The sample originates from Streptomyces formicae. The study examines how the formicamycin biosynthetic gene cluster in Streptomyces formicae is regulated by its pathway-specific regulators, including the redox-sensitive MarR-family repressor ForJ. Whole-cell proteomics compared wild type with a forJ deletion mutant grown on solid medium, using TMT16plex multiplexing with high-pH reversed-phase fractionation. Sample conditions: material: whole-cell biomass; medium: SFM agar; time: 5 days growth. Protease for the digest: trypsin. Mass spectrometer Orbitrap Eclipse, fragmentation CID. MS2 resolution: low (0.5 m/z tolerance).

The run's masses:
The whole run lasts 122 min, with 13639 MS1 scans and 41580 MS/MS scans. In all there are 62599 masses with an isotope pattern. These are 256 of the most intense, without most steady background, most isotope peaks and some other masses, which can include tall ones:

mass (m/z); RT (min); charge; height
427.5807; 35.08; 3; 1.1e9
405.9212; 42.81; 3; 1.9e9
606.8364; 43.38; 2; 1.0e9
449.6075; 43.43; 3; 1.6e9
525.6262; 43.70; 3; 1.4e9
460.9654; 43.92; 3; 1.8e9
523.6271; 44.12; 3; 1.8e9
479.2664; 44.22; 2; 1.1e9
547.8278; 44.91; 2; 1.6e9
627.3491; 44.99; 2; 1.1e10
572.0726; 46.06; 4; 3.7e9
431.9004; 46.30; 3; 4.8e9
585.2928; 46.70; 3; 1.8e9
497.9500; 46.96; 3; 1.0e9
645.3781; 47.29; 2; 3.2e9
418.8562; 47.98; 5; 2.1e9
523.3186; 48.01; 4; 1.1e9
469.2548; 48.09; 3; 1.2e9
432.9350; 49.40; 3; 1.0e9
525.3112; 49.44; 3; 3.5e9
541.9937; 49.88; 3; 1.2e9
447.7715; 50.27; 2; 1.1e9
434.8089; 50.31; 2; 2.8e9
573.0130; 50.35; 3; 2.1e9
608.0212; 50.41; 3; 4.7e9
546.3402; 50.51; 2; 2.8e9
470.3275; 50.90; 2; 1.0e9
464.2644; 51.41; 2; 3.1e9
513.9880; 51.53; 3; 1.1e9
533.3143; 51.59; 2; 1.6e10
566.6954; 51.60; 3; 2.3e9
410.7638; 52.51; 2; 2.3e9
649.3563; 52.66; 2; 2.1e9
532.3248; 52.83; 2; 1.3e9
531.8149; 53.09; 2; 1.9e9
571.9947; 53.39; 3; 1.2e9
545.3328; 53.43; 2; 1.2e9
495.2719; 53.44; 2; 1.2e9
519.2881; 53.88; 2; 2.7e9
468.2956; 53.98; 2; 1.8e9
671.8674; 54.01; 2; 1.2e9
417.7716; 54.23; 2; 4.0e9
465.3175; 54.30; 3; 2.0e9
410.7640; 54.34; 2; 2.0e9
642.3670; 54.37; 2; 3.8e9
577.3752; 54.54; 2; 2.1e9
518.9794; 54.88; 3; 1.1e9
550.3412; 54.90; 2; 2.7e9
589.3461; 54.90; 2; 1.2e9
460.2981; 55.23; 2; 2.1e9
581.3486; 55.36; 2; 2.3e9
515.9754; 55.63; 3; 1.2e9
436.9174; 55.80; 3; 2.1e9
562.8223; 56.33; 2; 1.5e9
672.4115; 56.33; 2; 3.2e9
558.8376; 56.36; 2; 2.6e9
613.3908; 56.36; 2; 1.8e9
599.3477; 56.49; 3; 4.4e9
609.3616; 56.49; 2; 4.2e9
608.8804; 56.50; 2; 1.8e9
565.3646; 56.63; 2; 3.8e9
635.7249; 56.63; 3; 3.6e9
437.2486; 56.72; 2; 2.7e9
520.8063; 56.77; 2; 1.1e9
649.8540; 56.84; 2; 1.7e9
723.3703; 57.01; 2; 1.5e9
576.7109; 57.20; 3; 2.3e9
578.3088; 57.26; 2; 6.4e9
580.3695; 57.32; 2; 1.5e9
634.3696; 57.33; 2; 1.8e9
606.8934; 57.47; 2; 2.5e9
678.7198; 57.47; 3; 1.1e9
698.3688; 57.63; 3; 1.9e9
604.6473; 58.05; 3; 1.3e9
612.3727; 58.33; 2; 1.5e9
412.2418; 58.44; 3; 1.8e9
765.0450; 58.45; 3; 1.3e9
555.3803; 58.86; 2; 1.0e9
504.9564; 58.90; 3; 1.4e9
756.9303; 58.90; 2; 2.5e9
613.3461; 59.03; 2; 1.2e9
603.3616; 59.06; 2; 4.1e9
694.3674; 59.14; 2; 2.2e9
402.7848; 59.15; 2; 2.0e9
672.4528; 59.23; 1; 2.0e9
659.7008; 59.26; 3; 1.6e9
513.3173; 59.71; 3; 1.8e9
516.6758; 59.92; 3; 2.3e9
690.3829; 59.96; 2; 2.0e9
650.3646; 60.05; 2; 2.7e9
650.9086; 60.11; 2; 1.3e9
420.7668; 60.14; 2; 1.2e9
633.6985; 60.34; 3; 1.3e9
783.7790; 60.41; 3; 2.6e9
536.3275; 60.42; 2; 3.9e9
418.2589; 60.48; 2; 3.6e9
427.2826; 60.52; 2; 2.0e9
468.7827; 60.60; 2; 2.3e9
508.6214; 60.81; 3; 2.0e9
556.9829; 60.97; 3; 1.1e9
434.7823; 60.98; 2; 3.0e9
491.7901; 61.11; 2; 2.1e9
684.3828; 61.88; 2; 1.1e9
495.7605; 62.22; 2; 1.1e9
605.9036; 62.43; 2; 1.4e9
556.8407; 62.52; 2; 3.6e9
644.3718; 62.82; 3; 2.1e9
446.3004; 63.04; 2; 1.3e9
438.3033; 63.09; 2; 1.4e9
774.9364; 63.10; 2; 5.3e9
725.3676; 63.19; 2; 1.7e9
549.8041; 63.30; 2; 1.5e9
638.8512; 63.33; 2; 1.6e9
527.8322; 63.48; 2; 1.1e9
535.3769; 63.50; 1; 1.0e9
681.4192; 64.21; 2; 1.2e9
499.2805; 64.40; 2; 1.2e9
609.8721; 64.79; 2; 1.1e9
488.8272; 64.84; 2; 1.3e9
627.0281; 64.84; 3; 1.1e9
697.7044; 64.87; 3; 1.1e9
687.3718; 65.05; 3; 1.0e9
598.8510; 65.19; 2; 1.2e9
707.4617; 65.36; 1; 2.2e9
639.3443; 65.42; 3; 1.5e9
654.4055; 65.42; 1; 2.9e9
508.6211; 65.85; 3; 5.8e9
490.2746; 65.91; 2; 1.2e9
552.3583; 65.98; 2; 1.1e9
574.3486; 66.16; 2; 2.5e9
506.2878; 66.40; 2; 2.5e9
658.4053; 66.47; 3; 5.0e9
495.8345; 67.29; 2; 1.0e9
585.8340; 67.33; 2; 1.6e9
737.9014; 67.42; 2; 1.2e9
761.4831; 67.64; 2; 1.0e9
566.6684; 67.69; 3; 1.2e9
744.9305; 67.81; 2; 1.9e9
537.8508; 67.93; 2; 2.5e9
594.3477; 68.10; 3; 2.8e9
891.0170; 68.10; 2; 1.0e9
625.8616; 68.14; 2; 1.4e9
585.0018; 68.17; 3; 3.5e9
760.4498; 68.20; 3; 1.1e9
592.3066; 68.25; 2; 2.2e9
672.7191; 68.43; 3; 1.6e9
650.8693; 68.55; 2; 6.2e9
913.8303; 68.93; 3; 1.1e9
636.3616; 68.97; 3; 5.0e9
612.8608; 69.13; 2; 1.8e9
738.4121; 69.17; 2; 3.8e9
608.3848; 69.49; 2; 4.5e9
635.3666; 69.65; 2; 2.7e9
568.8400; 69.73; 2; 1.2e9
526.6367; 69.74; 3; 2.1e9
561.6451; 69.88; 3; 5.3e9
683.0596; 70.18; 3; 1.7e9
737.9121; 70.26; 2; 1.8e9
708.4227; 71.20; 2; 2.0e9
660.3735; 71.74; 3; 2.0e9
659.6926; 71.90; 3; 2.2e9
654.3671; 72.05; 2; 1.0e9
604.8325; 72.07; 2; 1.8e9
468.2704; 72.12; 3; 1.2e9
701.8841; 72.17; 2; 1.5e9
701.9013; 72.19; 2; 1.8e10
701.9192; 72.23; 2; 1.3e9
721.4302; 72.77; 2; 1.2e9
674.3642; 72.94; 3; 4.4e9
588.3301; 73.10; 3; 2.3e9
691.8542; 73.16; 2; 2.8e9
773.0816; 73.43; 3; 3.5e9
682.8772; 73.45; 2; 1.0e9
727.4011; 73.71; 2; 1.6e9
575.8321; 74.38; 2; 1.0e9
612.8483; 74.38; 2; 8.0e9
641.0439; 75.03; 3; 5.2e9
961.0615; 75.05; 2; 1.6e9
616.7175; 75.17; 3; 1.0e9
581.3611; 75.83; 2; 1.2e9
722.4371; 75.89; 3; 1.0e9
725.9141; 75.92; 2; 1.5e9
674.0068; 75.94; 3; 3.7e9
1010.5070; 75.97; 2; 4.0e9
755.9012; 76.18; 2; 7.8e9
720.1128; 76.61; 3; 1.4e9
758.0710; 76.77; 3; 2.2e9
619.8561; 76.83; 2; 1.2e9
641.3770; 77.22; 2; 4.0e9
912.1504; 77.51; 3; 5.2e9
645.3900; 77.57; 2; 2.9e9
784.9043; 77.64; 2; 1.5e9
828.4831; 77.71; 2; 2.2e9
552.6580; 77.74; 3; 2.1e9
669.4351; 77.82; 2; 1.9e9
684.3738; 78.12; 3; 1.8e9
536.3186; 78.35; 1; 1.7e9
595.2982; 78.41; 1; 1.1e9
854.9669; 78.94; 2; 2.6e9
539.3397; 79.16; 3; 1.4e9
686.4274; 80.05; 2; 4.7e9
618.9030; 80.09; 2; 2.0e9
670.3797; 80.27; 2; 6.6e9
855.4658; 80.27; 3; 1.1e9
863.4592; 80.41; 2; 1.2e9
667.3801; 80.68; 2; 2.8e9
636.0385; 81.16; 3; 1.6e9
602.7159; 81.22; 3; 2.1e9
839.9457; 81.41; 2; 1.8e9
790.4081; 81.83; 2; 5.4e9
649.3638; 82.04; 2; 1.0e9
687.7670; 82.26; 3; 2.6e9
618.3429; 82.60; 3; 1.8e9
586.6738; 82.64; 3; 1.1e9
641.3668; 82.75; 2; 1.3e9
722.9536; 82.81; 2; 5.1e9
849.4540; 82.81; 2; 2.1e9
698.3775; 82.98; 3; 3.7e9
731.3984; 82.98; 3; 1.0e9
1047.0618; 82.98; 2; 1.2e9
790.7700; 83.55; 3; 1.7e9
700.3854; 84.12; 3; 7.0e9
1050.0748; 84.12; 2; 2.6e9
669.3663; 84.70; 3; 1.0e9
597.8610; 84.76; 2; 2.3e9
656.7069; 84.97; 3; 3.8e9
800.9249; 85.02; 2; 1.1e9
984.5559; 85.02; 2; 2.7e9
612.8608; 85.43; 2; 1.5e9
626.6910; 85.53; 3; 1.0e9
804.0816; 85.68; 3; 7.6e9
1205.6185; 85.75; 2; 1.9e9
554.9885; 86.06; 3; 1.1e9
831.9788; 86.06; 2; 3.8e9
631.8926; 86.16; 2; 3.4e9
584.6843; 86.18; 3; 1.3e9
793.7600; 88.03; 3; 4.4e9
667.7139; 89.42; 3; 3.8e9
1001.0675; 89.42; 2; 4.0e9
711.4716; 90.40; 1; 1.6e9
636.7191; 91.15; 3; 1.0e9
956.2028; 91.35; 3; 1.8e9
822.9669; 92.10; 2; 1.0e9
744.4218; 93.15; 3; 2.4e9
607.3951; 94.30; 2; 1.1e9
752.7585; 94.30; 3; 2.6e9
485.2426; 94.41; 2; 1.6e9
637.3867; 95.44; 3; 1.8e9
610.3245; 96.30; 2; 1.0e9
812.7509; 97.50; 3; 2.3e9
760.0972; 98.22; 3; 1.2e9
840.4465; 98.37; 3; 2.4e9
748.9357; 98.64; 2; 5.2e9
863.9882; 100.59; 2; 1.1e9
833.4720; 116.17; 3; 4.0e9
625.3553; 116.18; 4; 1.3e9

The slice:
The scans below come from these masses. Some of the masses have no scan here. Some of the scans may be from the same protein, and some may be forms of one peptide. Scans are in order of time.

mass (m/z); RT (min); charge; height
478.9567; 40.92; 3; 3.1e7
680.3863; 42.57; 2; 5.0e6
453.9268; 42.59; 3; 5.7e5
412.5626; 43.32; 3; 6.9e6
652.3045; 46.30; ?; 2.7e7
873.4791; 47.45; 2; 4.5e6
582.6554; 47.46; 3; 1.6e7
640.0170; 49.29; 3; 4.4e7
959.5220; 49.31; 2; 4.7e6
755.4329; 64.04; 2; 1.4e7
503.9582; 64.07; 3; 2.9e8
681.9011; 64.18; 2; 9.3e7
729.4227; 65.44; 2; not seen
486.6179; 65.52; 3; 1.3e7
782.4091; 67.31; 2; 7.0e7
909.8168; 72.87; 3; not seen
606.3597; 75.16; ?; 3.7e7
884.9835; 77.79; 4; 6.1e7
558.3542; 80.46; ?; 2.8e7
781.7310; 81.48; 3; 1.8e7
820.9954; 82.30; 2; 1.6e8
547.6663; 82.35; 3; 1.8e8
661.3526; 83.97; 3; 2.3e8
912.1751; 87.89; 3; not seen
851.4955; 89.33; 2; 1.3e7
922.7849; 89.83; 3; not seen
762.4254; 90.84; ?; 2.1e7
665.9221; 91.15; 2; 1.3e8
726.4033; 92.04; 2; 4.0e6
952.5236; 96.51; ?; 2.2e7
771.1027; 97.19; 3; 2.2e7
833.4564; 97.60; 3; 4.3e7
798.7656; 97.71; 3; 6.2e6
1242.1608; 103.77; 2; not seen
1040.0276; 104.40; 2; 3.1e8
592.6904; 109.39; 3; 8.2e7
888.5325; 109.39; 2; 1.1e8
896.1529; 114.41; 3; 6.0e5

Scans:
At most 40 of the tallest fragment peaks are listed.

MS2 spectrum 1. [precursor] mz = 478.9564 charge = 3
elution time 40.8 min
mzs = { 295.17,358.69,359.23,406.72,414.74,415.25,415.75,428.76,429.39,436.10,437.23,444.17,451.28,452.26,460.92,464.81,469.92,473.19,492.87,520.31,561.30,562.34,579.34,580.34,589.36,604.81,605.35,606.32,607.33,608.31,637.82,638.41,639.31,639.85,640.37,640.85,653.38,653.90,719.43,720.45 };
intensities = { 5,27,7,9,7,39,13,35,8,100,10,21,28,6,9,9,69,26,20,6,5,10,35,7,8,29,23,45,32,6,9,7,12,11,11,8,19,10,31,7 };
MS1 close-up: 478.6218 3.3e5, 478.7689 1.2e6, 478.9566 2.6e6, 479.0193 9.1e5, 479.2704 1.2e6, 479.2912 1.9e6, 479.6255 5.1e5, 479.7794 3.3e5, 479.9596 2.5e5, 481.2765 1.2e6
Best hit: (+304.21)-ATEIHQK(+304.21)
ID confidence: probable
Source protein: 4-hydroxy-tetrahydrodipicolinate synthase (dapA, A0A291QGG1)
Fragment matches: 451.28 y1 +K(+304.21); 579.34 y2 +Q; 358.69 y3++ +H; 415.25 y4++ +I; 606.32 b3 +(+304.21)-ATE; 719.43 b4 +I; 428.76 b5++ +H; 492.87 b6++ +Q; 561.30 y2-H2O; 562.34 y2-NH3; 473.19 parent-H2O+++; 452.26 y1 13C; 580.34 y2 13C; 720.45 b4 13C

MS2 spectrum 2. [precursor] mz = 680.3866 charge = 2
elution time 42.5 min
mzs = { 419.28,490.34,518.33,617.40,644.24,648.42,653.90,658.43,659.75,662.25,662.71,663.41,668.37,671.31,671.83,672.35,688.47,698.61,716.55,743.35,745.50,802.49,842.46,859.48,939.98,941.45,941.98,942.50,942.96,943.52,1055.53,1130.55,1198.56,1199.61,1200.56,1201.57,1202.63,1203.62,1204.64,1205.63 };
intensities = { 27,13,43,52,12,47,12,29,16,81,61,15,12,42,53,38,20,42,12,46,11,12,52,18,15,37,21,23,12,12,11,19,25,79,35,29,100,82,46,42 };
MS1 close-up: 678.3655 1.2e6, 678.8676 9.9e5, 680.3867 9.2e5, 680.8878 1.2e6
Best hit: (+304.21)-NVVAGGGPTAGR
ID confidence: confident
Source protein: Aldehyde dehydrogenase (KY5_2591, A0A291Q7D2)
Fragment matches: 672.35 y8; 743.35 y9 +A; 842.46 y10 +V; 941.45 y11 +V; 419.28 b1 +(+304.21)-N; 518.33 b2 +V; 617.40 b3 +V; 688.47 b4 +A; 745.50 b5 +G; 802.49 b6 +G; 859.48 b7 +G; 490.34 a2; 671.31 parent-H2O++

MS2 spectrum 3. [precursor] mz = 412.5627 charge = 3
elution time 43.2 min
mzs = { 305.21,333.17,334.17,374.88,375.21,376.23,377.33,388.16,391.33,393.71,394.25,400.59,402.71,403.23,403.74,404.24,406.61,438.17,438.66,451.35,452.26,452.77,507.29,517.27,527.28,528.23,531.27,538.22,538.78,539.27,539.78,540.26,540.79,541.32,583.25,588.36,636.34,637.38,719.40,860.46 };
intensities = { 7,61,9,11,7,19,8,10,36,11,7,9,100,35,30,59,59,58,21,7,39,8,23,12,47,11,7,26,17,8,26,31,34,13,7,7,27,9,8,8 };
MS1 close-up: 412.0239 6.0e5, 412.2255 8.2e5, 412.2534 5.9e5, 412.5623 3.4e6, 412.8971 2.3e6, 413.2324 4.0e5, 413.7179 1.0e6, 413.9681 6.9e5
Best hit: not identified

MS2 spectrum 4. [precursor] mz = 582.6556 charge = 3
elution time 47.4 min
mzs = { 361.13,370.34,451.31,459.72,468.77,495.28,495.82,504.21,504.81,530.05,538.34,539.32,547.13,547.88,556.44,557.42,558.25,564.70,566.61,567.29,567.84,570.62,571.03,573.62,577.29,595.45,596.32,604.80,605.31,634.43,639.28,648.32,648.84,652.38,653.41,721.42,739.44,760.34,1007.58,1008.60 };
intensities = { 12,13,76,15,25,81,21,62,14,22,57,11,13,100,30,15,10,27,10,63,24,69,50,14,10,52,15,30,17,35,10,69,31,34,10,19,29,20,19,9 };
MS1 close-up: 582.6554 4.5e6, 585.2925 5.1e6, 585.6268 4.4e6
Best hit: (+304.21)-NLTSDTASGGSK(+304.21)
ID confidence: confident
Source protein: Uncharacterized protein (KY5_6637c, A0A291QJN8)
Fragment matches: 451.31 y1 +K(+304.21); 538.34 y2 +S; 595.45 y3 +G; 652.38 y4 +G; 739.44 y5 +S; 370.34 y5++; 468.77 b6++; 1007.58 b7 +A; 547.88 b8++ +S; 604.80 b10++ +GG; 648.32 b11++ +S; 721.42 y5-H2O; 459.72 b6-H2O++; 495.28 b7-H2O++; 567.29 b9-H2O++; 639.28 b11-H2O++; 504.21 b7++ or a2; 539.32 y2 13C; 596.32 y3 13C; 653.41 y4 13C; 1008.60 b7 13C

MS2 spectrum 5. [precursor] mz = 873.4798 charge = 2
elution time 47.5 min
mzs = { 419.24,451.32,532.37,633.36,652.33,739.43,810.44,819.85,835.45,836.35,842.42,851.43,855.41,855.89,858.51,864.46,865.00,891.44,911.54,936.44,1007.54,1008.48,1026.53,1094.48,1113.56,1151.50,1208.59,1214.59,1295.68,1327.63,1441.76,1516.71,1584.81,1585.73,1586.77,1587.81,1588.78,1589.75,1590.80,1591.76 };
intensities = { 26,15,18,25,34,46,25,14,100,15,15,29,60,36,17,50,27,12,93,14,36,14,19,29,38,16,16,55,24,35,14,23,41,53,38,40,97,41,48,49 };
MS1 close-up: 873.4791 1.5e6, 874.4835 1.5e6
The same neutral mass as scan 4, in a different charge state and at about the same time. Recurring here: scan 4's b7, y1, y4 and y5.
Best hit: (+304.21)-NLTSDTASGGSK(+304.21)
ID confidence: confident
Source protein: Uncharacterized protein (KY5_6637c, A0A291QJN8)
Fragment matches: 451.32 y1 +K(+304.21); 652.33 y4 +GGS; 739.43 y5 +S; 810.44 y6 +A; 911.54 y7 +T; 1026.53 y8 +D; 1113.56 y9 +S; 1214.59 y10 +T; 1327.63 y11 +L; 419.24 b1 +(+304.21)-N; 532.37 b2 +L; 633.36 b3 +T; 835.45 b5 +SD; 936.44 b6 +T; 1007.54 b7 +A; 1094.48 b8 +S; 1151.50 b9 +G; 1208.59 b10 +G; 1295.68 b11 +S; 864.46 parent-H2O++; 836.35 b5 13C

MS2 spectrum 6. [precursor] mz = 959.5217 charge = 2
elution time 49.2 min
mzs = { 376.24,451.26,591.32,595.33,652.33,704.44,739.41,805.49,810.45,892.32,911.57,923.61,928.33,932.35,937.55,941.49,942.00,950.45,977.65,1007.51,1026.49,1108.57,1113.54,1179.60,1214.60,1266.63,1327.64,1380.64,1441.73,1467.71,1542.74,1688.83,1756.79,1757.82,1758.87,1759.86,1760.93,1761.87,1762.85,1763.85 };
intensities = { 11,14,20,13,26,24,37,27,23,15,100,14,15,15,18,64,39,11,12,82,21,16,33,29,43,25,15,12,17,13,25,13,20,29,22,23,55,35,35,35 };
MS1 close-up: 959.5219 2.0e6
Relative to scan 5, the neutral mass is about 172.08 Da heavier. Recurring here: that scan's y4, y5, y6, y7, y8, y9, y10 and y11. Shifted by that mass: scan 5's b1 to 591.32 (b3 here), b2 to 704.44 (b4 here), b3 to 805.49 (b5 here), b5 to 1007.51 (b7 here), b6 to 1108.57 (b8 here).
Best hit: (+304.21)-ATNLTSDTASGGSK(+304.21)
ID confidence: confident
Source protein: Uncharacterized protein (KY5_6637c, A0A291QJN8)
Fragment matches: 451.26 y1 +K(+304.21); 595.33 y3 +GS; 652.33 y4 +G; 739.41 y5 +S; 810.45 y6 +A; 911.57 y7 +T; 1026.49 y8 +D; 1113.54 y9 +S; 1214.60 y10 +T; 1327.64 y11 +L; 1441.73 y12 +N; 1542.74 y13 +T; 376.24 b1 +(+304.21)-A; 591.32 b3 +TN; 704.44 b4 +L; 805.49 b5 +T; 1007.51 b7 +SD; 1108.57 b8 +T; 1179.60 b9 +A; 1266.63 b10 +S; 1380.64 b12 +GG; 1467.71 b13 +S; 950.45 parent-H2O++

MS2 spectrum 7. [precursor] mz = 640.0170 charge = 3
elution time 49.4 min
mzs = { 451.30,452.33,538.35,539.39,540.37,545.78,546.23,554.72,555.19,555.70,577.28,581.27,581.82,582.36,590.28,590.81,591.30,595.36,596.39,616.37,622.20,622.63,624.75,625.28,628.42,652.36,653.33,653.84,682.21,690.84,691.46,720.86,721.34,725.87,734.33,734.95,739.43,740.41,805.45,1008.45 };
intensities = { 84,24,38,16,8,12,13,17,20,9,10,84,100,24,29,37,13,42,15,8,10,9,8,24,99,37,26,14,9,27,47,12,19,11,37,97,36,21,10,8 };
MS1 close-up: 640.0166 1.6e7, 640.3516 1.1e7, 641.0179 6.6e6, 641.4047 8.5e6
Same neutral mass as scan 6, in a different charge state and at about the same time. The peaks in common include that scan's b5, y1, y3, y4 and y5.
Best hit: (+304.21)-ATNLTSDTASGGSK(+304.21)
ID confidence: confident
Source protein: Uncharacterized protein (KY5_6637c, A0A291QJN8)
Fragment matches: 451.30 y1 +K(+304.21); 538.35 y2 +S; 595.36 y3 +G; 652.36 y4 +G; 739.43 y5 +S; 805.45 b5; 554.72 b8++ +SDT; 590.81 b9++ +A; 690.84 b12++ +SGG; 734.33 b13++ +S; 1008.45 y8-H2O; 545.78 b8-H2O++; 581.27 b9-H2O++; 721.34 y12++ or y5-H2O; 452.33 y1 13C; 539.39 y2 13C; 596.39 y3 13C; 740.41 y5 13C

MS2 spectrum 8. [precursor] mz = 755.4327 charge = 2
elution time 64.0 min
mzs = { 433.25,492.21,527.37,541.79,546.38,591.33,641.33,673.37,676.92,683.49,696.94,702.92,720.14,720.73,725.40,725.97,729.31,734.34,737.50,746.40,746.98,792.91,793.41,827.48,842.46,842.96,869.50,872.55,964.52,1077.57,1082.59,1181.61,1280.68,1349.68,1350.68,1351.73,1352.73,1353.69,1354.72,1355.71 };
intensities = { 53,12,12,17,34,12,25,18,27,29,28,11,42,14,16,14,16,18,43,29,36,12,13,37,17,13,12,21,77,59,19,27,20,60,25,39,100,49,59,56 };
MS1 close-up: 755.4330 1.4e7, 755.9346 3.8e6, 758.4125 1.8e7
Best hit: (+304.21)-QIHWNVVGPR
ID confidence: confident
Source protein: Non-specific DNA-binding protein Dps / Iron-binding ferritin-like antioxidant protein / Ferroxidase (KY5_5884, A0A291QH19)
Fragment matches: 527.37 y5; 641.33 y6 +N; 827.48 y7 +W; 964.52 y8 +H; 1077.57 y9 +I; 433.25 b1 +(+304.21)-Q; 546.38 b2 +I; 683.49 b3 +H; 869.50 b4 +W; 1082.59 b6 +NV; 541.79 b6++; 1181.61 b7 +V; 591.33 b7++; 746.40 parent-H2O++

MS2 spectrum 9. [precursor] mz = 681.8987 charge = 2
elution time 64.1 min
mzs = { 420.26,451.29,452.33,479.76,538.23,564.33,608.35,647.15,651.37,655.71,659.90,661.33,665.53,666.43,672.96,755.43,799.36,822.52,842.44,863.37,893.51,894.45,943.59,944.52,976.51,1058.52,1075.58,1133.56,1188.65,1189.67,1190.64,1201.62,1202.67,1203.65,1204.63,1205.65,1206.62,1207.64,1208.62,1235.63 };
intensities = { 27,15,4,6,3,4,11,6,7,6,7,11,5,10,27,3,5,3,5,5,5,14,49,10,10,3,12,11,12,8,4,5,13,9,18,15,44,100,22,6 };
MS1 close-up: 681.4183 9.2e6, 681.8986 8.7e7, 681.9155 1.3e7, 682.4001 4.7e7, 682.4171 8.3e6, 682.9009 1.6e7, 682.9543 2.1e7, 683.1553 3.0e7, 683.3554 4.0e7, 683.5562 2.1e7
Best hit: (+304.21)-DTSAPSLVLR
ID confidence: confident
Source protein: Uncharacterized protein (KY5_6637c, A0A291QJN8)
Fragment matches: 755.43 y7; 842.44 y8 +S; 943.59 y9 +T; 420.26 b1 +(+304.21)-D; 608.35 b3 +TS; 863.37 b6 +APS; 976.51 b7 +L; 1075.58 b8 +V; 1188.65 b9 +L; 666.43 y6-H2O; 661.33 b4-H2O; 651.37 a4; 672.96 parent-H2O++; 944.52 y9 13C; 1189.67 b9 13C

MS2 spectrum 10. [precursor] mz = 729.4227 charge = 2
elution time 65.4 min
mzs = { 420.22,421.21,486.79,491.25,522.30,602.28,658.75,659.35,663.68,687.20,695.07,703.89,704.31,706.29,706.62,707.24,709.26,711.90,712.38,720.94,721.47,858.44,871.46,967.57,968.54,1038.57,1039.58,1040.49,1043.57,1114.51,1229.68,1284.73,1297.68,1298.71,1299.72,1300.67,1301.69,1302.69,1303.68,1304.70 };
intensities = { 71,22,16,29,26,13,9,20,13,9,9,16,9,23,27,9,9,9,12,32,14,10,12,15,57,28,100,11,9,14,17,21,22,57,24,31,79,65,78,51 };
Best hit: (+304.21)-DAPAAQLAAAVR
ID confidence: probable
Source protein: Putative two-component system response regulator (KY5_5237, A0A291QFN5)
Fragment matches: 967.57 y10; 1038.57 y11 +A; 420.22 b1 +(+304.21)-D; 491.25 b2 +A; 659.35 b4 +PA; 858.44 b6 +AQ; 712.38 b5-H2O; 421.21 b1 13C

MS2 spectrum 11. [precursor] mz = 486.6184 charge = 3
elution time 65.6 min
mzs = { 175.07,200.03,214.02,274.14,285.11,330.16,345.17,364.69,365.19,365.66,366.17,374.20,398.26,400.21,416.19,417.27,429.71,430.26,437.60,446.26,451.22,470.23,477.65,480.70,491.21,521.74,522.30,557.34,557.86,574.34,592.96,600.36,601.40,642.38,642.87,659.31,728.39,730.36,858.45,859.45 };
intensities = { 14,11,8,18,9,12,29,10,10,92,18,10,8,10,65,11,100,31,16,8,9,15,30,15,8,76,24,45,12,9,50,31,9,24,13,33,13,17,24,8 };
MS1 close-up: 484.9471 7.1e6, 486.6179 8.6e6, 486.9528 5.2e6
Same neutral mass as scan 10, at another charge and at about the same time. Recurring here: scan 10's b2, b4 and b6.
Best hit: (+304.21)-DAPAAQLAAAVR
ID confidence: confident
Source protein: Putative two-component system response regulator (KY5_5237, A0A291QFN5)
Fragment matches: 175.07 y1 +R; 274.14 y2 +V; 345.17 y3 +A; 416.19 y4 +A; 600.36 y6 +LA; 728.39 y7 +Q; 364.69 y7++; 400.21 y8++ +A; 491.21 b2 +(+304.21)-DA; 659.31 b4 +PA; 730.36 b5 +A; 365.66 b5++; 858.45 b6 +Q; 429.71 b6++; 521.74 b8++ +LA; 557.34 b9++ +A; 592.96 b10++ +A; 642.38 b11++ +V; 398.26 y4-H2O; 470.23 y5-NH3; 480.70 parent-H2O+++; 417.27 y4 13C; 601.40 y6 13C; 859.45 b6 13C

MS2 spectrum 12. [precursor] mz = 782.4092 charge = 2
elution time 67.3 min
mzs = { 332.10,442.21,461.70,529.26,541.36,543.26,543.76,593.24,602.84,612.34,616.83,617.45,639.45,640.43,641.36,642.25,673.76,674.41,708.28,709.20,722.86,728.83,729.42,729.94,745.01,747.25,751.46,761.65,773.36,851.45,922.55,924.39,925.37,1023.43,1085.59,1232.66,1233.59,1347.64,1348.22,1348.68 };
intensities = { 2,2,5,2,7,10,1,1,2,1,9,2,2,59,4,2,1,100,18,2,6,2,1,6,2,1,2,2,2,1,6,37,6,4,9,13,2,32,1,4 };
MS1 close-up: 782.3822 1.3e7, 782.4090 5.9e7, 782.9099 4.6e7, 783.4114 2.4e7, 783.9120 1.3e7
Best hit: (+304.21)-HVVPGGAYFDPT
ID confidence: confident
Source protein: Aldehyde dehydrogenase (KY5_2591, A0A291Q7D2)
Fragment matches: 332.10 y3 +DPT; 924.39 y9; 1023.43 y10 +V; 541.36 b2 +(+304.21)-HV; 640.43 b3 +V; 851.45 b6 +PGG; 922.55 b7 +A; 461.70 b7++; 1085.59 b8 +Y; 543.26 b8++; 1232.66 b9 +F; 616.83 b9++; 1347.64 b10 +D; 674.41 b10++; 722.86 b11++ +P; 641.36 b3 13C; 925.37 y9 13C; 1233.59 b9 13C

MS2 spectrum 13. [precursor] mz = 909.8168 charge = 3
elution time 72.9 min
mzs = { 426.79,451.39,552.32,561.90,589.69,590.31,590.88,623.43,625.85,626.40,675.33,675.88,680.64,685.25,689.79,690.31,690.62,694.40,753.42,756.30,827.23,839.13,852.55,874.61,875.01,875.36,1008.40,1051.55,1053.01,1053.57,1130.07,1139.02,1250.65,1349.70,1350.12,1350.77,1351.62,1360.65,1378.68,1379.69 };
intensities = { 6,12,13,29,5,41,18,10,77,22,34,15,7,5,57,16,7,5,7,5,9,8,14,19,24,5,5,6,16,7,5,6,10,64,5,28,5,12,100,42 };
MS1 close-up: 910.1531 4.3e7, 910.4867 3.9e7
Best hit: (+304.21)-VDSFVAQAGAVPGSEGEQAATK(+304.21)
ID confidence: probable
Source protein: NADH-quinone oxidoreductase subunit N (nuoN, A0A291QDU1)
Fragment matches: 451.39 y1 +K(+304.21); 552.32 y2 +T; 623.43 y3 +A; 694.40 y4 +A; 1378.68 y11; 689.79 y11++; 839.13 y15++; 753.42 b4; 852.55 b5 +V; 426.79 b5++; 1051.55 b7 +AQ; 561.90 b8++ +A; 590.31 b9++ +G; 1250.65 b10 +A; 625.85 b10++; 1349.70 b11 +V; 675.33 b11++; 1139.02 b21++; 1360.65 y11-H2O; 1130.07 b21-H2O++; 1379.69 y11 13C

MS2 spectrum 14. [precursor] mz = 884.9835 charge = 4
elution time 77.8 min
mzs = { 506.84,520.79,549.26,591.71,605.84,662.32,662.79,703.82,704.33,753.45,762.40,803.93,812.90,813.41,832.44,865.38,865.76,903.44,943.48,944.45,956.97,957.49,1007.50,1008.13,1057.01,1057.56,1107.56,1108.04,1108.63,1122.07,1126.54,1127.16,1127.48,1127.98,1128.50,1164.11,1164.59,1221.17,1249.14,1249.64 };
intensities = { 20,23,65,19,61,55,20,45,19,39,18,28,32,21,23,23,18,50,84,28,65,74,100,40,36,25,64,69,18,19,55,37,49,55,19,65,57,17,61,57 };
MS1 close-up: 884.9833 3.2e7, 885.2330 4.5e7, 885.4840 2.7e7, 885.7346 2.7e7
Best hit: (+304.21)-AAEQAGAHGLLTVTPYYNK(+304.21)PPQEGLFR
ID confidence: probable
Source protein: 4-hydroxy-tetrahydrodipicolinate synthase (dapA, A0A291QGG1)
Fragment matches: 943.48 y8; 957.49 y13++; 1007.50 y14++ +T; 1057.01 y15++ +V; 1108.04 y16++ +T; 1164.11 y17++ +L; 1221.17 y18++ +L; 1249.14 y19++ +G; 704.33 b4; 832.44 b6 +AG; 903.44 b7 +A; 520.79 b8++ +H; 549.26 b9++ +G; 605.84 b10++ +L; 662.32 b11++ +L; 762.40 b13++ +TV; 812.90 b14++ +T; 865.76 b19+++; 803.93 b14-H2O++; 944.45 y8 13C

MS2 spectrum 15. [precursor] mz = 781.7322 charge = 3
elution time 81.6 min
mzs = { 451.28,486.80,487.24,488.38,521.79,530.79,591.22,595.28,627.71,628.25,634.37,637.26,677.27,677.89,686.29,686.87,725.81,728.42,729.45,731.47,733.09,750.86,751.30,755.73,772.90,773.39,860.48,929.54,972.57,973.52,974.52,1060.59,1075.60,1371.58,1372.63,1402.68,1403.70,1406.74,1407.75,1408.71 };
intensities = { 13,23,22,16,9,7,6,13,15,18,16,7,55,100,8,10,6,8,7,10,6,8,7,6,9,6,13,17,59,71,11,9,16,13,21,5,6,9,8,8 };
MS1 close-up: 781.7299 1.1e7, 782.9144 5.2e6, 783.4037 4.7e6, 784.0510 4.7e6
Best hit: (+304.21)-C(+57.02)YEEGDLTVPFGGYK(+304.21)
ID confidence: likely
Source protein: Aldehyde dehydrogenase (KY5_2591, A0A291Q7D2), if the peptide is right
Fragment matches: 451.28 y1 +K(+304.21); 728.42 y4 +GGY; 972.57 y6 +PF; 486.80 y6++; 628.25 b2 +(+304.21)-C(+57.02)Y; 637.26 b8++; 1371.58 b9 +V; 686.29 b9++; 634.37 y9-H2O++; 627.71 b8-H2O++; 677.27 b9-H2O++; 725.81 b10-H2O++

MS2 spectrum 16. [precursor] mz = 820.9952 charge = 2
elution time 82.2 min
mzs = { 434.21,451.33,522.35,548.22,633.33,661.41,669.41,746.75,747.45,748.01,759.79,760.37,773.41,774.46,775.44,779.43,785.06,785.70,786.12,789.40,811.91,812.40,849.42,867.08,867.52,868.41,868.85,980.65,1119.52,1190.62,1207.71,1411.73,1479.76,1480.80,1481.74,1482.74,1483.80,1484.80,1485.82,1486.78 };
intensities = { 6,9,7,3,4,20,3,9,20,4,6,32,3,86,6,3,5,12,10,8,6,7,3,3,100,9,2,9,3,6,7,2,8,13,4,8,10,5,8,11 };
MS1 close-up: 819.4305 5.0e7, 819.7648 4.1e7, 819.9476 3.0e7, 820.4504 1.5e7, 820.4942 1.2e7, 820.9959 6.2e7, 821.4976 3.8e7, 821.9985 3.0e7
Best hit: (+304.21)-ENLIPTFAK(+304.21)
ID confidence: confident
Source protein: Putative secreted solute-binding protein (KY5_6176, A0A291QI87)
Fragment matches: 451.33 y1 +K(+304.21); 522.35 y2 +A; 669.41 y3 +F; 867.52 y5 +PT; 980.65 y6 +I; 1207.71 y8 +NL; 548.22 b2 +(+304.21)-EN; 661.41 b3 +L; 774.46 b4 +I; 1119.52 b7 +PTF; 849.42 y5-H2O; 633.33 a3; 811.91 parent-H2O++; 775.44 b4 13C; 868.41 y5 13C

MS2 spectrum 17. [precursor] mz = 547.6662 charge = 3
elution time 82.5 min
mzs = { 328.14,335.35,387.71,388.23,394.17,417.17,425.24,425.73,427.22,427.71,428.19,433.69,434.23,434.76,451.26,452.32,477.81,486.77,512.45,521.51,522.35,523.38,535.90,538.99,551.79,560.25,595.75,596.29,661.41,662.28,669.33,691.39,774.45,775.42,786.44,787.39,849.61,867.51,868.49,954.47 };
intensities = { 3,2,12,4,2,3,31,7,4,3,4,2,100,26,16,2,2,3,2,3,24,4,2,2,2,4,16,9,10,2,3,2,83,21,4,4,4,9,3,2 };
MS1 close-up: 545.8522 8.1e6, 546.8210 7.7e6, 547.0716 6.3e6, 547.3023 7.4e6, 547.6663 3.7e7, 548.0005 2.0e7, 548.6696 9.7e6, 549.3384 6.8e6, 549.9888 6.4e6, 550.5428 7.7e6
The same neutral mass as scan 16, in a different charge state and at about the same time. The peaks in common include that scan's b3, b4, y1, y2, y3 and y5.
Best hit: (+304.21)-ENLIPTFAK(+304.21)
ID confidence: confident
Source protein: Putative secreted solute-binding protein (KY5_6176, A0A291QI87)
Fragment matches: 451.26 y1 +K(+304.21); 522.35 y2 +A; 669.33 y3 +F; 335.35 y3++; 867.51 y5 +PT; 434.76 y5++; 661.41 b3 +(+304.21)-ENL; 774.45 b4 +I; 387.71 b4++; 486.77 b6++ +PT; 596.29 b8++ +FA; 425.24 y5-H2O++; 427.22 b5-H2O++; 477.81 b6-H2O++; 452.32 y1 13C; 523.38 y2 13C; 662.28 b3 13C; 775.42 b4 13C; 868.49 y5 13C

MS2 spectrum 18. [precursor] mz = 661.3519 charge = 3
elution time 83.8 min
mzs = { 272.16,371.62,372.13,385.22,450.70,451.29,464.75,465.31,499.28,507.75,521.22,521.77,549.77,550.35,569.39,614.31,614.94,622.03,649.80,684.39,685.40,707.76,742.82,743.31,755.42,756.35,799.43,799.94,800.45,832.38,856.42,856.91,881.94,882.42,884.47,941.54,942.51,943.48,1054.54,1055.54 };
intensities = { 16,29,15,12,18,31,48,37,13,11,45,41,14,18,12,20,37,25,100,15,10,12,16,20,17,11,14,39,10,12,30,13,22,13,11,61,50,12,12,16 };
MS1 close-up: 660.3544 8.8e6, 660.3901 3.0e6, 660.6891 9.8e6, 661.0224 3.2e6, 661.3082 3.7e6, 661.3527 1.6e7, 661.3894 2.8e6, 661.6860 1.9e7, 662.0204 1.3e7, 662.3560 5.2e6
Best hit: (+304.21)-GHQDWLGEADALIPR
ID confidence: confident
Source protein: Aldehyde dehydrogenase (KY5_2591, A0A291Q7D2)
Fragment matches: 272.16 y2 +PR; 385.22 y3 +I; 569.39 y5 +AL; 684.39 y6 +D; 755.42 y7 +A; 884.47 y8 +E; 941.54 y9 +G; 1054.54 y10 +L; 499.28 b2 +(+304.21)-GH; 371.62 b4++ +QD; 464.75 b5++ +W; 521.22 b6++ +L; 549.77 b7++ +G; 614.31 b8++ +E; 649.80 b9++ +A; 707.76 b10++ +D; 743.31 b11++ +A; 799.43 b12++ +L; 856.42 b13++ +I; 756.35 y7 13C

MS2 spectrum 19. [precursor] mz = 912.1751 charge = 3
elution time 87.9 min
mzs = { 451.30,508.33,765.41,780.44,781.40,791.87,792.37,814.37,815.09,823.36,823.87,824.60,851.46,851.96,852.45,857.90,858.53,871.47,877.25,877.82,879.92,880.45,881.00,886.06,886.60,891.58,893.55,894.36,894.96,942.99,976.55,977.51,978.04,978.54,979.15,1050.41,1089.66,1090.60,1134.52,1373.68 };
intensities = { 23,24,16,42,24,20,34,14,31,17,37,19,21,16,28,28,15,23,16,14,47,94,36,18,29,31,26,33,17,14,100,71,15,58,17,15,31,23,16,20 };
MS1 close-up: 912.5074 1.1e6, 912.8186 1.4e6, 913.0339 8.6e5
Best hit: GHVVAWAQLPVETGTVLPVPGGTPPVR
ID confidence: possible
Source protein: Beta-galactosidase (KY5_6360c, A0A291QIJ0), if the peptide is right
Fragment matches: 780.44 y8; 976.55 y10 +PV; 1089.66 y11 +L; 893.55 y26+++; 823.87 b16++; 880.45 b17++ +L; 978.04 b19++ +PV; 1134.52 b23++; 451.30 y4-NH3; 814.37 b16-H2O++; 871.47 b17-NH3++ or b17-H2O++; 781.40 y8 13C; 977.51 y10 13C; 1090.60 y11 13C

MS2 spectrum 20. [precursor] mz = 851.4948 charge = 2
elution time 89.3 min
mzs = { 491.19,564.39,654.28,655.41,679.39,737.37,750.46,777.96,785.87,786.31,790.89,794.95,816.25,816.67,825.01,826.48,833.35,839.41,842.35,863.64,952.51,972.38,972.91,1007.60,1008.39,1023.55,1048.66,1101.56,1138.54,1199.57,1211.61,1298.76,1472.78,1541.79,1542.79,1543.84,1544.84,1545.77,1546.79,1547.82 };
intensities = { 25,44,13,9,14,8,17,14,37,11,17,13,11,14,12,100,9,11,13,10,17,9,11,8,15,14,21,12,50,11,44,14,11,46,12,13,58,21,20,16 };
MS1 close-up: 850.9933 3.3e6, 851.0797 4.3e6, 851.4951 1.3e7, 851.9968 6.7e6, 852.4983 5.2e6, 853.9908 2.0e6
Best hit: (+304.21)-WYGQLADK(+304.21)L
ID confidence: confident
Source protein: Aldehyde dehydrogenase (KY5_2591, A0A291Q7D2)
Fragment matches: 564.39 y2 +K(+304.21)L; 679.39 y3 +D; 750.46 y4 +A; 863.64 y5 +L; 1048.66 y7 +GQ; 1211.61 y8 +Y; 491.19 b1 +(+304.21)-W; 654.28 b2 +Y; 839.41 b4 +GQ; 952.51 b5 +L; 1023.55 b6 +A; 1138.54 b7 +D; 785.87 b8++ +K(+304.21); 842.35 parent-H2O++

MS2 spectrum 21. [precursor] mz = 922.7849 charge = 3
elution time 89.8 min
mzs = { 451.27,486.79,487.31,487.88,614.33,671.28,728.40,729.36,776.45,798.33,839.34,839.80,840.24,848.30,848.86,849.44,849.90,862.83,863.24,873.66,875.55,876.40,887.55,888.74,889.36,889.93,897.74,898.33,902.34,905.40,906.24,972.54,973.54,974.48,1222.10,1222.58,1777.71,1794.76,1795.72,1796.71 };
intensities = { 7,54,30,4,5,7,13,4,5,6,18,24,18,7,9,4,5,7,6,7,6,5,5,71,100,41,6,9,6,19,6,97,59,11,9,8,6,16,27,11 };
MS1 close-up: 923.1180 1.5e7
Best hit: AGTVWVNC(+57.02)YEEGDLTVPFGGYK(+304.21)
ID confidence: probable
Source protein: Aldehyde dehydrogenase (KY5_2591, A0A291Q7D2)
Fragment matches: 451.27 y1 +K(+304.21); 671.28 y3 +GY; 728.40 y4 +G; 875.55 y5 +F; 972.54 y6 +P; 486.79 y6++; 798.33 b14++; 848.86 b15++ +T; 1794.76 b16 +V; 898.33 b16++; 839.34 b15-H2O++; 1777.71 b16-NH3; 889.36 b16-H2O++; 973.54 y6 13C

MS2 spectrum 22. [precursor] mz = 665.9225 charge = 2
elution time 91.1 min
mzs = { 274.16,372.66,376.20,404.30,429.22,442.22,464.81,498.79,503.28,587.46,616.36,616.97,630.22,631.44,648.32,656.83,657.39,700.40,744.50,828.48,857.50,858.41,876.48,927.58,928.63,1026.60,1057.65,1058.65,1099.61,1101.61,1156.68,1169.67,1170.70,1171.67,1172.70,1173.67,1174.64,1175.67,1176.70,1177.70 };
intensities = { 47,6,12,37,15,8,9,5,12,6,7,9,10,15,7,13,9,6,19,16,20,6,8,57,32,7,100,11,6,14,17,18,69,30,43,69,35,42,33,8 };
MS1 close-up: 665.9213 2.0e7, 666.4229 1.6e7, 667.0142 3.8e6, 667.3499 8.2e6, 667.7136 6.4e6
Best hit: (+304.21)-VVQLLAEVR
ID confidence: confident
Source protein: Diaminopimelate decarboxylase (lysA, A0A291QFJ8)
Fragment matches: 274.16 y2 +VR; 587.46 y5 +LAE; 700.40 y6 +L; 828.48 y7 +Q; 927.58 y8 +V; 404.30 b1 +(+304.21)-V; 503.28 b2 +V; 631.44 b3 +Q; 744.50 b4 +L; 857.50 b5 +L; 1057.65 b7 +AE; 1156.68 b8 +V; 376.20 a1; 656.83 parent-H2O++; 858.41 b5 13C; 1058.65 b7 13C

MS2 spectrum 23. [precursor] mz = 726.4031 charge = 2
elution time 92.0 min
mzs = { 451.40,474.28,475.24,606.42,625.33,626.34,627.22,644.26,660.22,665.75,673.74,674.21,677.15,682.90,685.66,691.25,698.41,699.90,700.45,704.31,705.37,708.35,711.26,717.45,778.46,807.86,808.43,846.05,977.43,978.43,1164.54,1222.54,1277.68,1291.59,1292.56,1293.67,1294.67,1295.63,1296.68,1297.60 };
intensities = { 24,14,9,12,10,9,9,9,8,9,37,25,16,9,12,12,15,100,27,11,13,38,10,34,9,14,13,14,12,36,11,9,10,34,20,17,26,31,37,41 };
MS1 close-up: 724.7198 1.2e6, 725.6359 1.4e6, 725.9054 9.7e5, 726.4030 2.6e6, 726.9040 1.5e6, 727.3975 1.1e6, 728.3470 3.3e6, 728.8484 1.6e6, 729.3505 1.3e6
Best hit: (+304.21)-GLTAMAEWIR
ID confidence: probable
Source protein: Beta-galactosidase (KY5_6360c, A0A291QIJ0)
Fragment matches: 474.28 y3 +WIR; 674.21 y5 +AE; 977.43 y8 +TAM; 778.46 b5; 978.43 b7 +AE; 1164.54 b8 +W; 1277.68 b9 +I; 717.45 parent-H2O++

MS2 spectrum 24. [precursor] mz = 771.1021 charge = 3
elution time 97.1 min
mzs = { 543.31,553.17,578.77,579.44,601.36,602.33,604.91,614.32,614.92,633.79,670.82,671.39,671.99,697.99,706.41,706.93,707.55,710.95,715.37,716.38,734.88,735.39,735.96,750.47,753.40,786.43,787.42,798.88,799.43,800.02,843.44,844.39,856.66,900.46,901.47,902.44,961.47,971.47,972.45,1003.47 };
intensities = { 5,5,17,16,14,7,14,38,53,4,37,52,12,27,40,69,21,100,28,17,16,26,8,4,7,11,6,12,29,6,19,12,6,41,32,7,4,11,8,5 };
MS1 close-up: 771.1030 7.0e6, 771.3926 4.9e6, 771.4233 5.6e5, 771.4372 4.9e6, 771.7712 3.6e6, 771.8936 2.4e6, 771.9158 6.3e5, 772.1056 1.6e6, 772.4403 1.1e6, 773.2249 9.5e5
Best hit: (+304.21)-VIDPTLAAAALAGGANPLTDR
ID confidence: probable
Source protein: Putative two-component system response regulator (KY5_5237, A0A291QFN5)
Fragment matches: 601.36 y5; 715.37 y6 +N; 786.43 y7 +A; 843.44 y8 +G; 900.46 y9 +G; 971.47 y10 +A; 671.39 b11++; 706.41 b12++ +A; 735.39 b13++ +G; 799.43 b15++ +GA; 578.77 y12++ or b9++; 614.32 b10++ or y13++; 602.33 y5 13C; 716.38 y6 13C; 787.42 y7 13C; 844.39 y8 13C; 972.45 y10 13C

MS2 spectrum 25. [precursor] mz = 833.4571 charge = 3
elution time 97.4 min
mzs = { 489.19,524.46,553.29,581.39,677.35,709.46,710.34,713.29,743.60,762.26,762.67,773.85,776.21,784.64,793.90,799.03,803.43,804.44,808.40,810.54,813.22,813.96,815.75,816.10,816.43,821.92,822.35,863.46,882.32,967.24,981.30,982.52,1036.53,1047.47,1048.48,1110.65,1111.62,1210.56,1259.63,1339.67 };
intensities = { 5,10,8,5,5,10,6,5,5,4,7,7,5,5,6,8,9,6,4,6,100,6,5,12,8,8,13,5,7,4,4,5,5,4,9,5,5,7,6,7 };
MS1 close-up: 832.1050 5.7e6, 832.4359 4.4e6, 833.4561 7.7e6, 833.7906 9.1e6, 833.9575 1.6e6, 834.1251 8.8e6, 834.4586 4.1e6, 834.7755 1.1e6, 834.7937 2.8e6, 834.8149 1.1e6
Best hit: (+304.21)-EQFPGLAIEVEVDTLHQLR
ID confidence: probable
Source protein: Nicotinate-nucleotide pyrophosphorylase [carboxylating] (KY5_4479, A0A291QDC1)
Fragment matches: 553.29 y4; 882.32 y7 +DTL; 1110.65 y9 +EV; 709.46 b3 +(+304.21)-EQF; 863.46 b5 +PG; 1047.47 b7 +LA; 524.46 b7++; 710.34 b3 13C

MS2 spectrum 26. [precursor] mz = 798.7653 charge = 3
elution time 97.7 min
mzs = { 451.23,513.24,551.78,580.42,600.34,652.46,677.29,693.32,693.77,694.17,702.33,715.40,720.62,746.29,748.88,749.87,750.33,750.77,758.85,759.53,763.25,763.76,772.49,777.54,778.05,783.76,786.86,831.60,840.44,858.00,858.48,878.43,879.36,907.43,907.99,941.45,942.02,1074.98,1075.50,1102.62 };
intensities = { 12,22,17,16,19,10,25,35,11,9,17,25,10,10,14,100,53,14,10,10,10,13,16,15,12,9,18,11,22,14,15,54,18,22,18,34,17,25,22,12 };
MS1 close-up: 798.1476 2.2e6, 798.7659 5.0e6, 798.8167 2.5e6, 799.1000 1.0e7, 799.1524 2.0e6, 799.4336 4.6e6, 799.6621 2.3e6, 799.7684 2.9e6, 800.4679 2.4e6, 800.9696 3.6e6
Best hit: (+304.21)-AVGSLVDGVEATLYDSPAVAR
ID confidence: probable
Source protein: Putative helicase protein (KY5_3109c, A0A291Q9F3)
Fragment matches: 513.24 y5; 600.34 y6 +S; 715.40 y7 +D; 878.43 y8 +Y; 1102.62 b9; 702.33 b12++ +EAT; 758.85 b13++ +L; 840.44 b14++ +Y; 941.45 b16++ +DS; 1074.98 b19++ +PAV; 693.32 b12-H2O++; 749.87 b13-H2O++; 831.60 b6 or b14-H2O++; 879.36 y8 13C

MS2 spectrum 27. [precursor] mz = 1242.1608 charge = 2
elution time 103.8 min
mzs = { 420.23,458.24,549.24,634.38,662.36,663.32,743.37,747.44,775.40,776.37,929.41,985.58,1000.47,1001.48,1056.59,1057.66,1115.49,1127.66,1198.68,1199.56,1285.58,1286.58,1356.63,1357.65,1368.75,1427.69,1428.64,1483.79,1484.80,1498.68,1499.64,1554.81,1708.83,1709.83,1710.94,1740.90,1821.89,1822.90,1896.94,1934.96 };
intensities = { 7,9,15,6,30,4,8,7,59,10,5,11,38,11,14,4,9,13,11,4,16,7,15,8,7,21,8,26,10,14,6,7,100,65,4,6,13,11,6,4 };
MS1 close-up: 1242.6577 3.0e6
Best hit: (+304.21)-DELLPLAAAGLDAWGVEPADR
ID confidence: confident
Source protein: Glutamate--cysteine ligase (KY5_1104c, A0A291Q3E0)
Fragment matches: 458.24 y4; 743.37 y7 +GVE; 929.41 y8 +W; 1000.47 y9 +A; 1115.49 y10 +D; 1285.58 y12 +GL; 1356.63 y13 +A; 1427.69 y14 +A; 1498.68 y15 +A; 1708.83 y17 +PL; 1821.89 y18 +L; 1934.96 y19 +L; 420.23 b1 +(+304.21)-D; 549.24 b2 +E; 662.36 b3 +L; 775.40 b4 +L; 985.58 b6 +PL; 1056.59 b7 +A; 1127.66 b8 +A; 1198.68 b9 +A; 1368.75 b11 +GL; 1483.79 b12 +D; 1554.81 b13 +A; 1740.90 b14 +W; 1896.94 b16 +GV; 634.38 a3; 747.44 a4; 663.32 b3 13C; 776.37 b4 13C; 1001.48 y9 13C; 1057.66 b7 13C; 1199.56 b9 13C; 1286.58 y12 13C; 1357.65 y13 13C; 1428.64 y14 13C; 1484.80 b12 13C; 1499.64 y15 13C; 1709.83 y17 13C; 1822.90 y18 13C

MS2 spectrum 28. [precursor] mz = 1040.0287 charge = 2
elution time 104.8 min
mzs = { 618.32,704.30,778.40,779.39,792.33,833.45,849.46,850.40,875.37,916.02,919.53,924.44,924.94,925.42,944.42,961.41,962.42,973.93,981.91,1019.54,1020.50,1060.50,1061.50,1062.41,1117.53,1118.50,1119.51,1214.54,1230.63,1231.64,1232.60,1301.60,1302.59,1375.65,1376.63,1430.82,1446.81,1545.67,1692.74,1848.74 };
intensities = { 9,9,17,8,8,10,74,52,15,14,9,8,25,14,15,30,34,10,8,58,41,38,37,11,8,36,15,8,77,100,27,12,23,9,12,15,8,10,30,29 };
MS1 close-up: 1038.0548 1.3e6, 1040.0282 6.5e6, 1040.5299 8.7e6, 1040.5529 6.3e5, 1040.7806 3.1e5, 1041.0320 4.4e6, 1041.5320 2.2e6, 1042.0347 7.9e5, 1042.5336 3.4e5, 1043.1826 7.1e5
Best hit: unknown

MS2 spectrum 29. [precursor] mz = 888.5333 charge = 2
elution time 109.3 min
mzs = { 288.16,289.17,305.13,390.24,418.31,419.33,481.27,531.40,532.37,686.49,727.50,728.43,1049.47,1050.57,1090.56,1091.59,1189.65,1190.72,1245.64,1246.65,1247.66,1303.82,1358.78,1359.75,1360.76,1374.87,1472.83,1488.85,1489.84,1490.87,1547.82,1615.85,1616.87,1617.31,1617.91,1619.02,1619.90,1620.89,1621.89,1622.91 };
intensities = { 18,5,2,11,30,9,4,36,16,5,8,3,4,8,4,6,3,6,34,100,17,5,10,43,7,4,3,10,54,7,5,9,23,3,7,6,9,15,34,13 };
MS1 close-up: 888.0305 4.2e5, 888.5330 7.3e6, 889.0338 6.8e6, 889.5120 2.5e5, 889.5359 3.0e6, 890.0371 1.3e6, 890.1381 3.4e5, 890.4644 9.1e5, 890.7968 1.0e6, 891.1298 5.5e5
Best hit: (+304.21)-LLPVYAEVLADLR
ID confidence: confident
Source protein: 5-methyltetrahydropteroyltriglutamate--homocysteine methyltransferase (metE, A0A291QLD3)
Fragment matches: 288.16 y2 +LR; 686.49 y6; 1049.47 y9 +YAE; 1245.64 y11 +PV; 1358.78 y12 +L; 418.31 b1 +(+304.21)-L; 531.40 b2 +L; 727.50 b4 +PV; 1090.56 b7 +YAE; 1189.65 b8 +V; 1488.85 b11 +LAD; 390.24 a1; 419.33 b1 13C; 532.37 b2 13C; 728.43 b4 13C

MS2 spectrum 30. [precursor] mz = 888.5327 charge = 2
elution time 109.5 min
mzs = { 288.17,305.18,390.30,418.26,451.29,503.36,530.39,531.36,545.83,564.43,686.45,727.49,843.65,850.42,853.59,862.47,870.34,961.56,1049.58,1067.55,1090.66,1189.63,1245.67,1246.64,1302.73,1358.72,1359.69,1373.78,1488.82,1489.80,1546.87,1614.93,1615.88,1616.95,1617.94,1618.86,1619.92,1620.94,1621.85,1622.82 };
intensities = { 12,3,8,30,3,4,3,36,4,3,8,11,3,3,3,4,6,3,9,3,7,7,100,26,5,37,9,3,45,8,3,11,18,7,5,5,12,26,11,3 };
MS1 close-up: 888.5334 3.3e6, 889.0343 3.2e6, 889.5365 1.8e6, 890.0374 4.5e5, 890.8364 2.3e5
Same precursor as scan 29 and at about the same time. Shared peaks include scan 29's b7, b8, b11, y2, y6, y9, y11 and y12.
Best hit: (+304.21)-LLPVYAEVLADLR
ID confidence: confident
Source protein: 5-methyltetrahydropteroyltriglutamate--homocysteine methyltransferase (metE, A0A291QLD3)
Fragment matches: 288.17 y2 +LR; 686.45 y6; 1049.58 y9 +YAE; 1245.67 y11 +PV; 1358.72 y12 +L; 418.26 b1 +(+304.21)-L; 531.36 b2 +L; 727.49 b4 +PV; 961.56 b6 +YA; 1090.66 b7 +E; 1189.63 b8 +V; 1302.73 b9 +L; 1373.78 b10 +A; 1488.82 b11 +D; 390.30 a1; 503.36 a2; 862.47 a5; 1246.64 y11 13C; 1359.69 y12 13C; 1489.80 b11 13C

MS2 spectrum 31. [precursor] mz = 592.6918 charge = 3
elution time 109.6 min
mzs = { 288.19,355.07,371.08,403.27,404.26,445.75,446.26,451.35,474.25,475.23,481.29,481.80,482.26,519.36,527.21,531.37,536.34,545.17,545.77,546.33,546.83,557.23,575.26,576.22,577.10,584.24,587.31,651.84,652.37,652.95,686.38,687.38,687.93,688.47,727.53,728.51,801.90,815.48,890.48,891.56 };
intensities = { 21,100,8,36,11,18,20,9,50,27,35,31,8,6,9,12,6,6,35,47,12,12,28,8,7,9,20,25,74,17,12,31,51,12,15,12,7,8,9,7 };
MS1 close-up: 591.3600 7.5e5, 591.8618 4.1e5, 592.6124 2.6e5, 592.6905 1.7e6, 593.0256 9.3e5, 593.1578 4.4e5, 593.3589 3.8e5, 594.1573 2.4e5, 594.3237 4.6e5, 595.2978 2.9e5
The same neutral mass as scan 29, in a different charge state and at about the same time. Recurring here: that scan's b2, b4, y2 and y6.
Best hit: (+304.21)-LLPVYAEVLADLR
ID confidence: confident
Source protein: 5-methyltetrahydropteroyltriglutamate--homocysteine methyltransferase (metE, A0A291QLD3)
Fragment matches: 288.19 y2 +LR; 403.27 y3 +D; 474.25 y4 +A; 587.31 y5 +L; 686.38 y6 +V; 815.48 y7 +E; 575.26 y10++ +VYA; 531.37 b2 +(+304.21)-LL; 727.53 b4 +PV; 890.48 b5 +Y; 481.29 b6++ +A; 546.33 b7++ +E; 652.37 b9++ +VL; 687.38 b10++ +A; 404.26 y3 13C

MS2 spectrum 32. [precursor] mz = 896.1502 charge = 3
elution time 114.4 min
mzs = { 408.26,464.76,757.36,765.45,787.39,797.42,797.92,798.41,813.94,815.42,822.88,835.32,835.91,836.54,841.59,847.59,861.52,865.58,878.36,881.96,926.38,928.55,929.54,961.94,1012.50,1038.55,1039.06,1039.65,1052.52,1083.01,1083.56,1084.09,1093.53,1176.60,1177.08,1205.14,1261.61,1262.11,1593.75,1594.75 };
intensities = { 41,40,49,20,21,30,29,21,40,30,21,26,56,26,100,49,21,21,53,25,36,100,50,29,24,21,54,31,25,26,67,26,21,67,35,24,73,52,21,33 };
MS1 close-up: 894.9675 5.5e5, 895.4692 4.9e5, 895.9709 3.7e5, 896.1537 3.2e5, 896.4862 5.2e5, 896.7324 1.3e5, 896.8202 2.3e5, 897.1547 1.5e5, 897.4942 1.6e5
Best hit: (+304.21)-SPNIVLPDAPDLATAAATAAWGIF
ID confidence: possible
Source protein: Aldehyde dehydrogenase (KY5_2591, A0A291Q7D2), if the peptide is right
Fragment matches: 765.45 y7; 836.54 y8 +A; 815.42 b5; 928.55 b6 +L; 926.38 b16++; 961.94 b17++ +A; 1012.50 b18++ +T; 1083.56 b20++ +AA; 1176.60 b21++ +W; 1205.14 b22++ +G; 1261.61 b23++ +I; 797.42 b5-H2O; 1038.55 b19-H2O++; 787.39 a5; 881.96 b15-H2O++ or b15-NH3++; 929.54 b6 13C

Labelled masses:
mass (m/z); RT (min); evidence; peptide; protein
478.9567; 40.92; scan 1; (+304.21)-ATEIHQK(+304.21); dapA
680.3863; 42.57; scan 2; (+304.21)-NVVAGGGPTAGR; Aldehyde dehydrogenase (A0A291Q7D2)
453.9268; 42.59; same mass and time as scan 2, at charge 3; (+304.21)-NVVAGGGPTAGR; Aldehyde dehydrogenase (A0A291Q7D2)
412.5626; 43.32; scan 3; not assigned; -
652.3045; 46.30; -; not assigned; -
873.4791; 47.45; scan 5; (+304.21)-NLTSDTASGGSK(+304.21); Uncharacterized protein (A0A291QJN8)
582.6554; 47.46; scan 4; (+304.21)-NLTSDTASGGSK(+304.21); Uncharacterized protein (A0A291QJN8)
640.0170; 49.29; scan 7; (+304.21)-ATNLTSDTASGGSK(+304.21); Uncharacterized protein (A0A291QJN8)
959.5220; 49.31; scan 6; (+304.21)-ATNLTSDTASGGSK(+304.21); Uncharacterized protein (A0A291QJN8)
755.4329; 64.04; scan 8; (+304.21)-QIHWNVVGPR; Non-specific DNA-binding protein Dps / Iron-binding ferritin-like antioxidant protein / Ferroxidase (A0A291QH19)
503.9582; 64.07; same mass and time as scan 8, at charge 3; (+304.21)-QIHWNVVGPR; Non-specific DNA-binding protein Dps / Iron-binding ferritin-like antioxidant protein / Ferroxidase (A0A291QH19)
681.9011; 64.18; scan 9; (+304.21)-DTSAPSLVLR; Uncharacterized protein (A0A291QJN8)
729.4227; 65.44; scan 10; (+304.21)-DAPAAQLAAAVR; Putative two-component system response regulator (A0A291QFN5)
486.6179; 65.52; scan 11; (+304.21)-DAPAAQLAAAVR; Putative two-component system response regulator (A0A291QFN5)
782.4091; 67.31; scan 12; (+304.21)-HVVPGGAYFDPT; Aldehyde dehydrogenase (A0A291Q7D2)
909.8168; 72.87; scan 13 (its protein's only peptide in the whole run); (+304.21)-VDSFVAQAGAVPGSEGEQAATK(+304.21); nuoN (rests on one peptide)
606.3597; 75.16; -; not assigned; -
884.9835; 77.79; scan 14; (+304.21)-AAEQAGAHGLLTVTPYYNK(+304.21)PPQEGLFR; dapA
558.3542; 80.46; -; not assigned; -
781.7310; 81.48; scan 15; (+304.21)-C(+57.02)YEEGDLTVPFGGYK(+304.21) (uncertain); Aldehyde dehydrogenase (A0A291Q7D2), if the peptide is right
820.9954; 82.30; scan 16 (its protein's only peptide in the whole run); (+304.21)-ENLIPTFAK(+304.21); Putative secreted solute-binding protein (A0A291QI87) (rests on one peptide)
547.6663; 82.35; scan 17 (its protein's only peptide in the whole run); (+304.21)-ENLIPTFAK(+304.21); Putative secreted solute-binding protein (A0A291QI87) (rests on one peptide)
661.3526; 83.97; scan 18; (+304.21)-GHQDWLGEADALIPR; Aldehyde dehydrogenase (A0A291Q7D2)
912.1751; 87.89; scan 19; GHVVAWAQLPVETGTVLPVPGGTPPVR (uncertain); Beta-galactosidase (A0A291QIJ0), if the peptide is right
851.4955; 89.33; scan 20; (+304.21)-WYGQLADK(+304.21)L; Aldehyde dehydrogenase (A0A291Q7D2)
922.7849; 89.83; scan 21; AGTVWVNC(+57.02)YEEGDLTVPFGGYK(+304.21); Aldehyde dehydrogenase (A0A291Q7D2)
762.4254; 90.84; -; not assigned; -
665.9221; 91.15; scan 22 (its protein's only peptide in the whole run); (+304.21)-VVQLLAEVR; lysA (rests on one peptide)
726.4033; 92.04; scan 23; (+304.21)-GLTAMAEWIR; Beta-galactosidase (A0A291QIJ0)
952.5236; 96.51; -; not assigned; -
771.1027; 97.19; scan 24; (+304.21)-VIDPTLAAAALAGGANPLTDR; Putative two-component system response regulator (A0A291QFN5)
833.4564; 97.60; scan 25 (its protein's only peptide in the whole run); (+304.21)-EQFPGLAIEVEVDTLHQLR; Nicotinate-nucleotide pyrophosphorylase [carboxylating] (A0A291QDC1) (rests on one peptide)
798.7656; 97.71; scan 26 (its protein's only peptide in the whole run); (+304.21)-AVGSLVDGVEATLYDSPAVAR; Putative helicase protein (A0A291Q9F3) (rests on one peptide)
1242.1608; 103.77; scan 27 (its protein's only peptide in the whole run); (+304.21)-DELLPLAAAGLDAWGVEPADR; Glutamate--cysteine ligase (A0A291Q3E0) (rests on one peptide)
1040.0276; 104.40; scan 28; not assigned; -
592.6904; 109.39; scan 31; (+304.21)-LLPVYAEVLADLR; metE
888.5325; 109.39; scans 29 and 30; (+304.21)-LLPVYAEVLADLR; metE
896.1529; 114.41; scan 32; (+304.21)-SPNIVLPDAPDLATAAATAAWGIF (uncertain); Aldehyde dehydrogenase (A0A291Q7D2), if the peptide is right

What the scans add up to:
- Scans 1 and 14: 2 peptides of 4-hydroxy-tetrahydrodipicolinate synthase (dapA, A0A291QGG1). These scans cover residues 100-126 and 236-242 of its 299 residues.
- Scans 2, 12, 18, 20 and 21: 5 peptides of Aldehyde dehydrogenase (KY5_2591, A0A291Q7D2). These scans cover residues 11-25, 137-145, 225-236, 382-393 and 457-478 of its 504 residues. Scans 15 and 32 may belong here too.
- Scans 4, 5, 6, 7 and 9: 3 peptides of Uncharacterized protein (KY5_6637c, A0A291QJN8). These scans cover residues 87-100 and 311-320 of its 375 residues.
- Scans 10, 11 and 24: 2 peptides of Putative two-component system response regulator (KY5_5237, A0A291QFN5). These scans cover residues 123-134 and 142-162 of its 219 residues.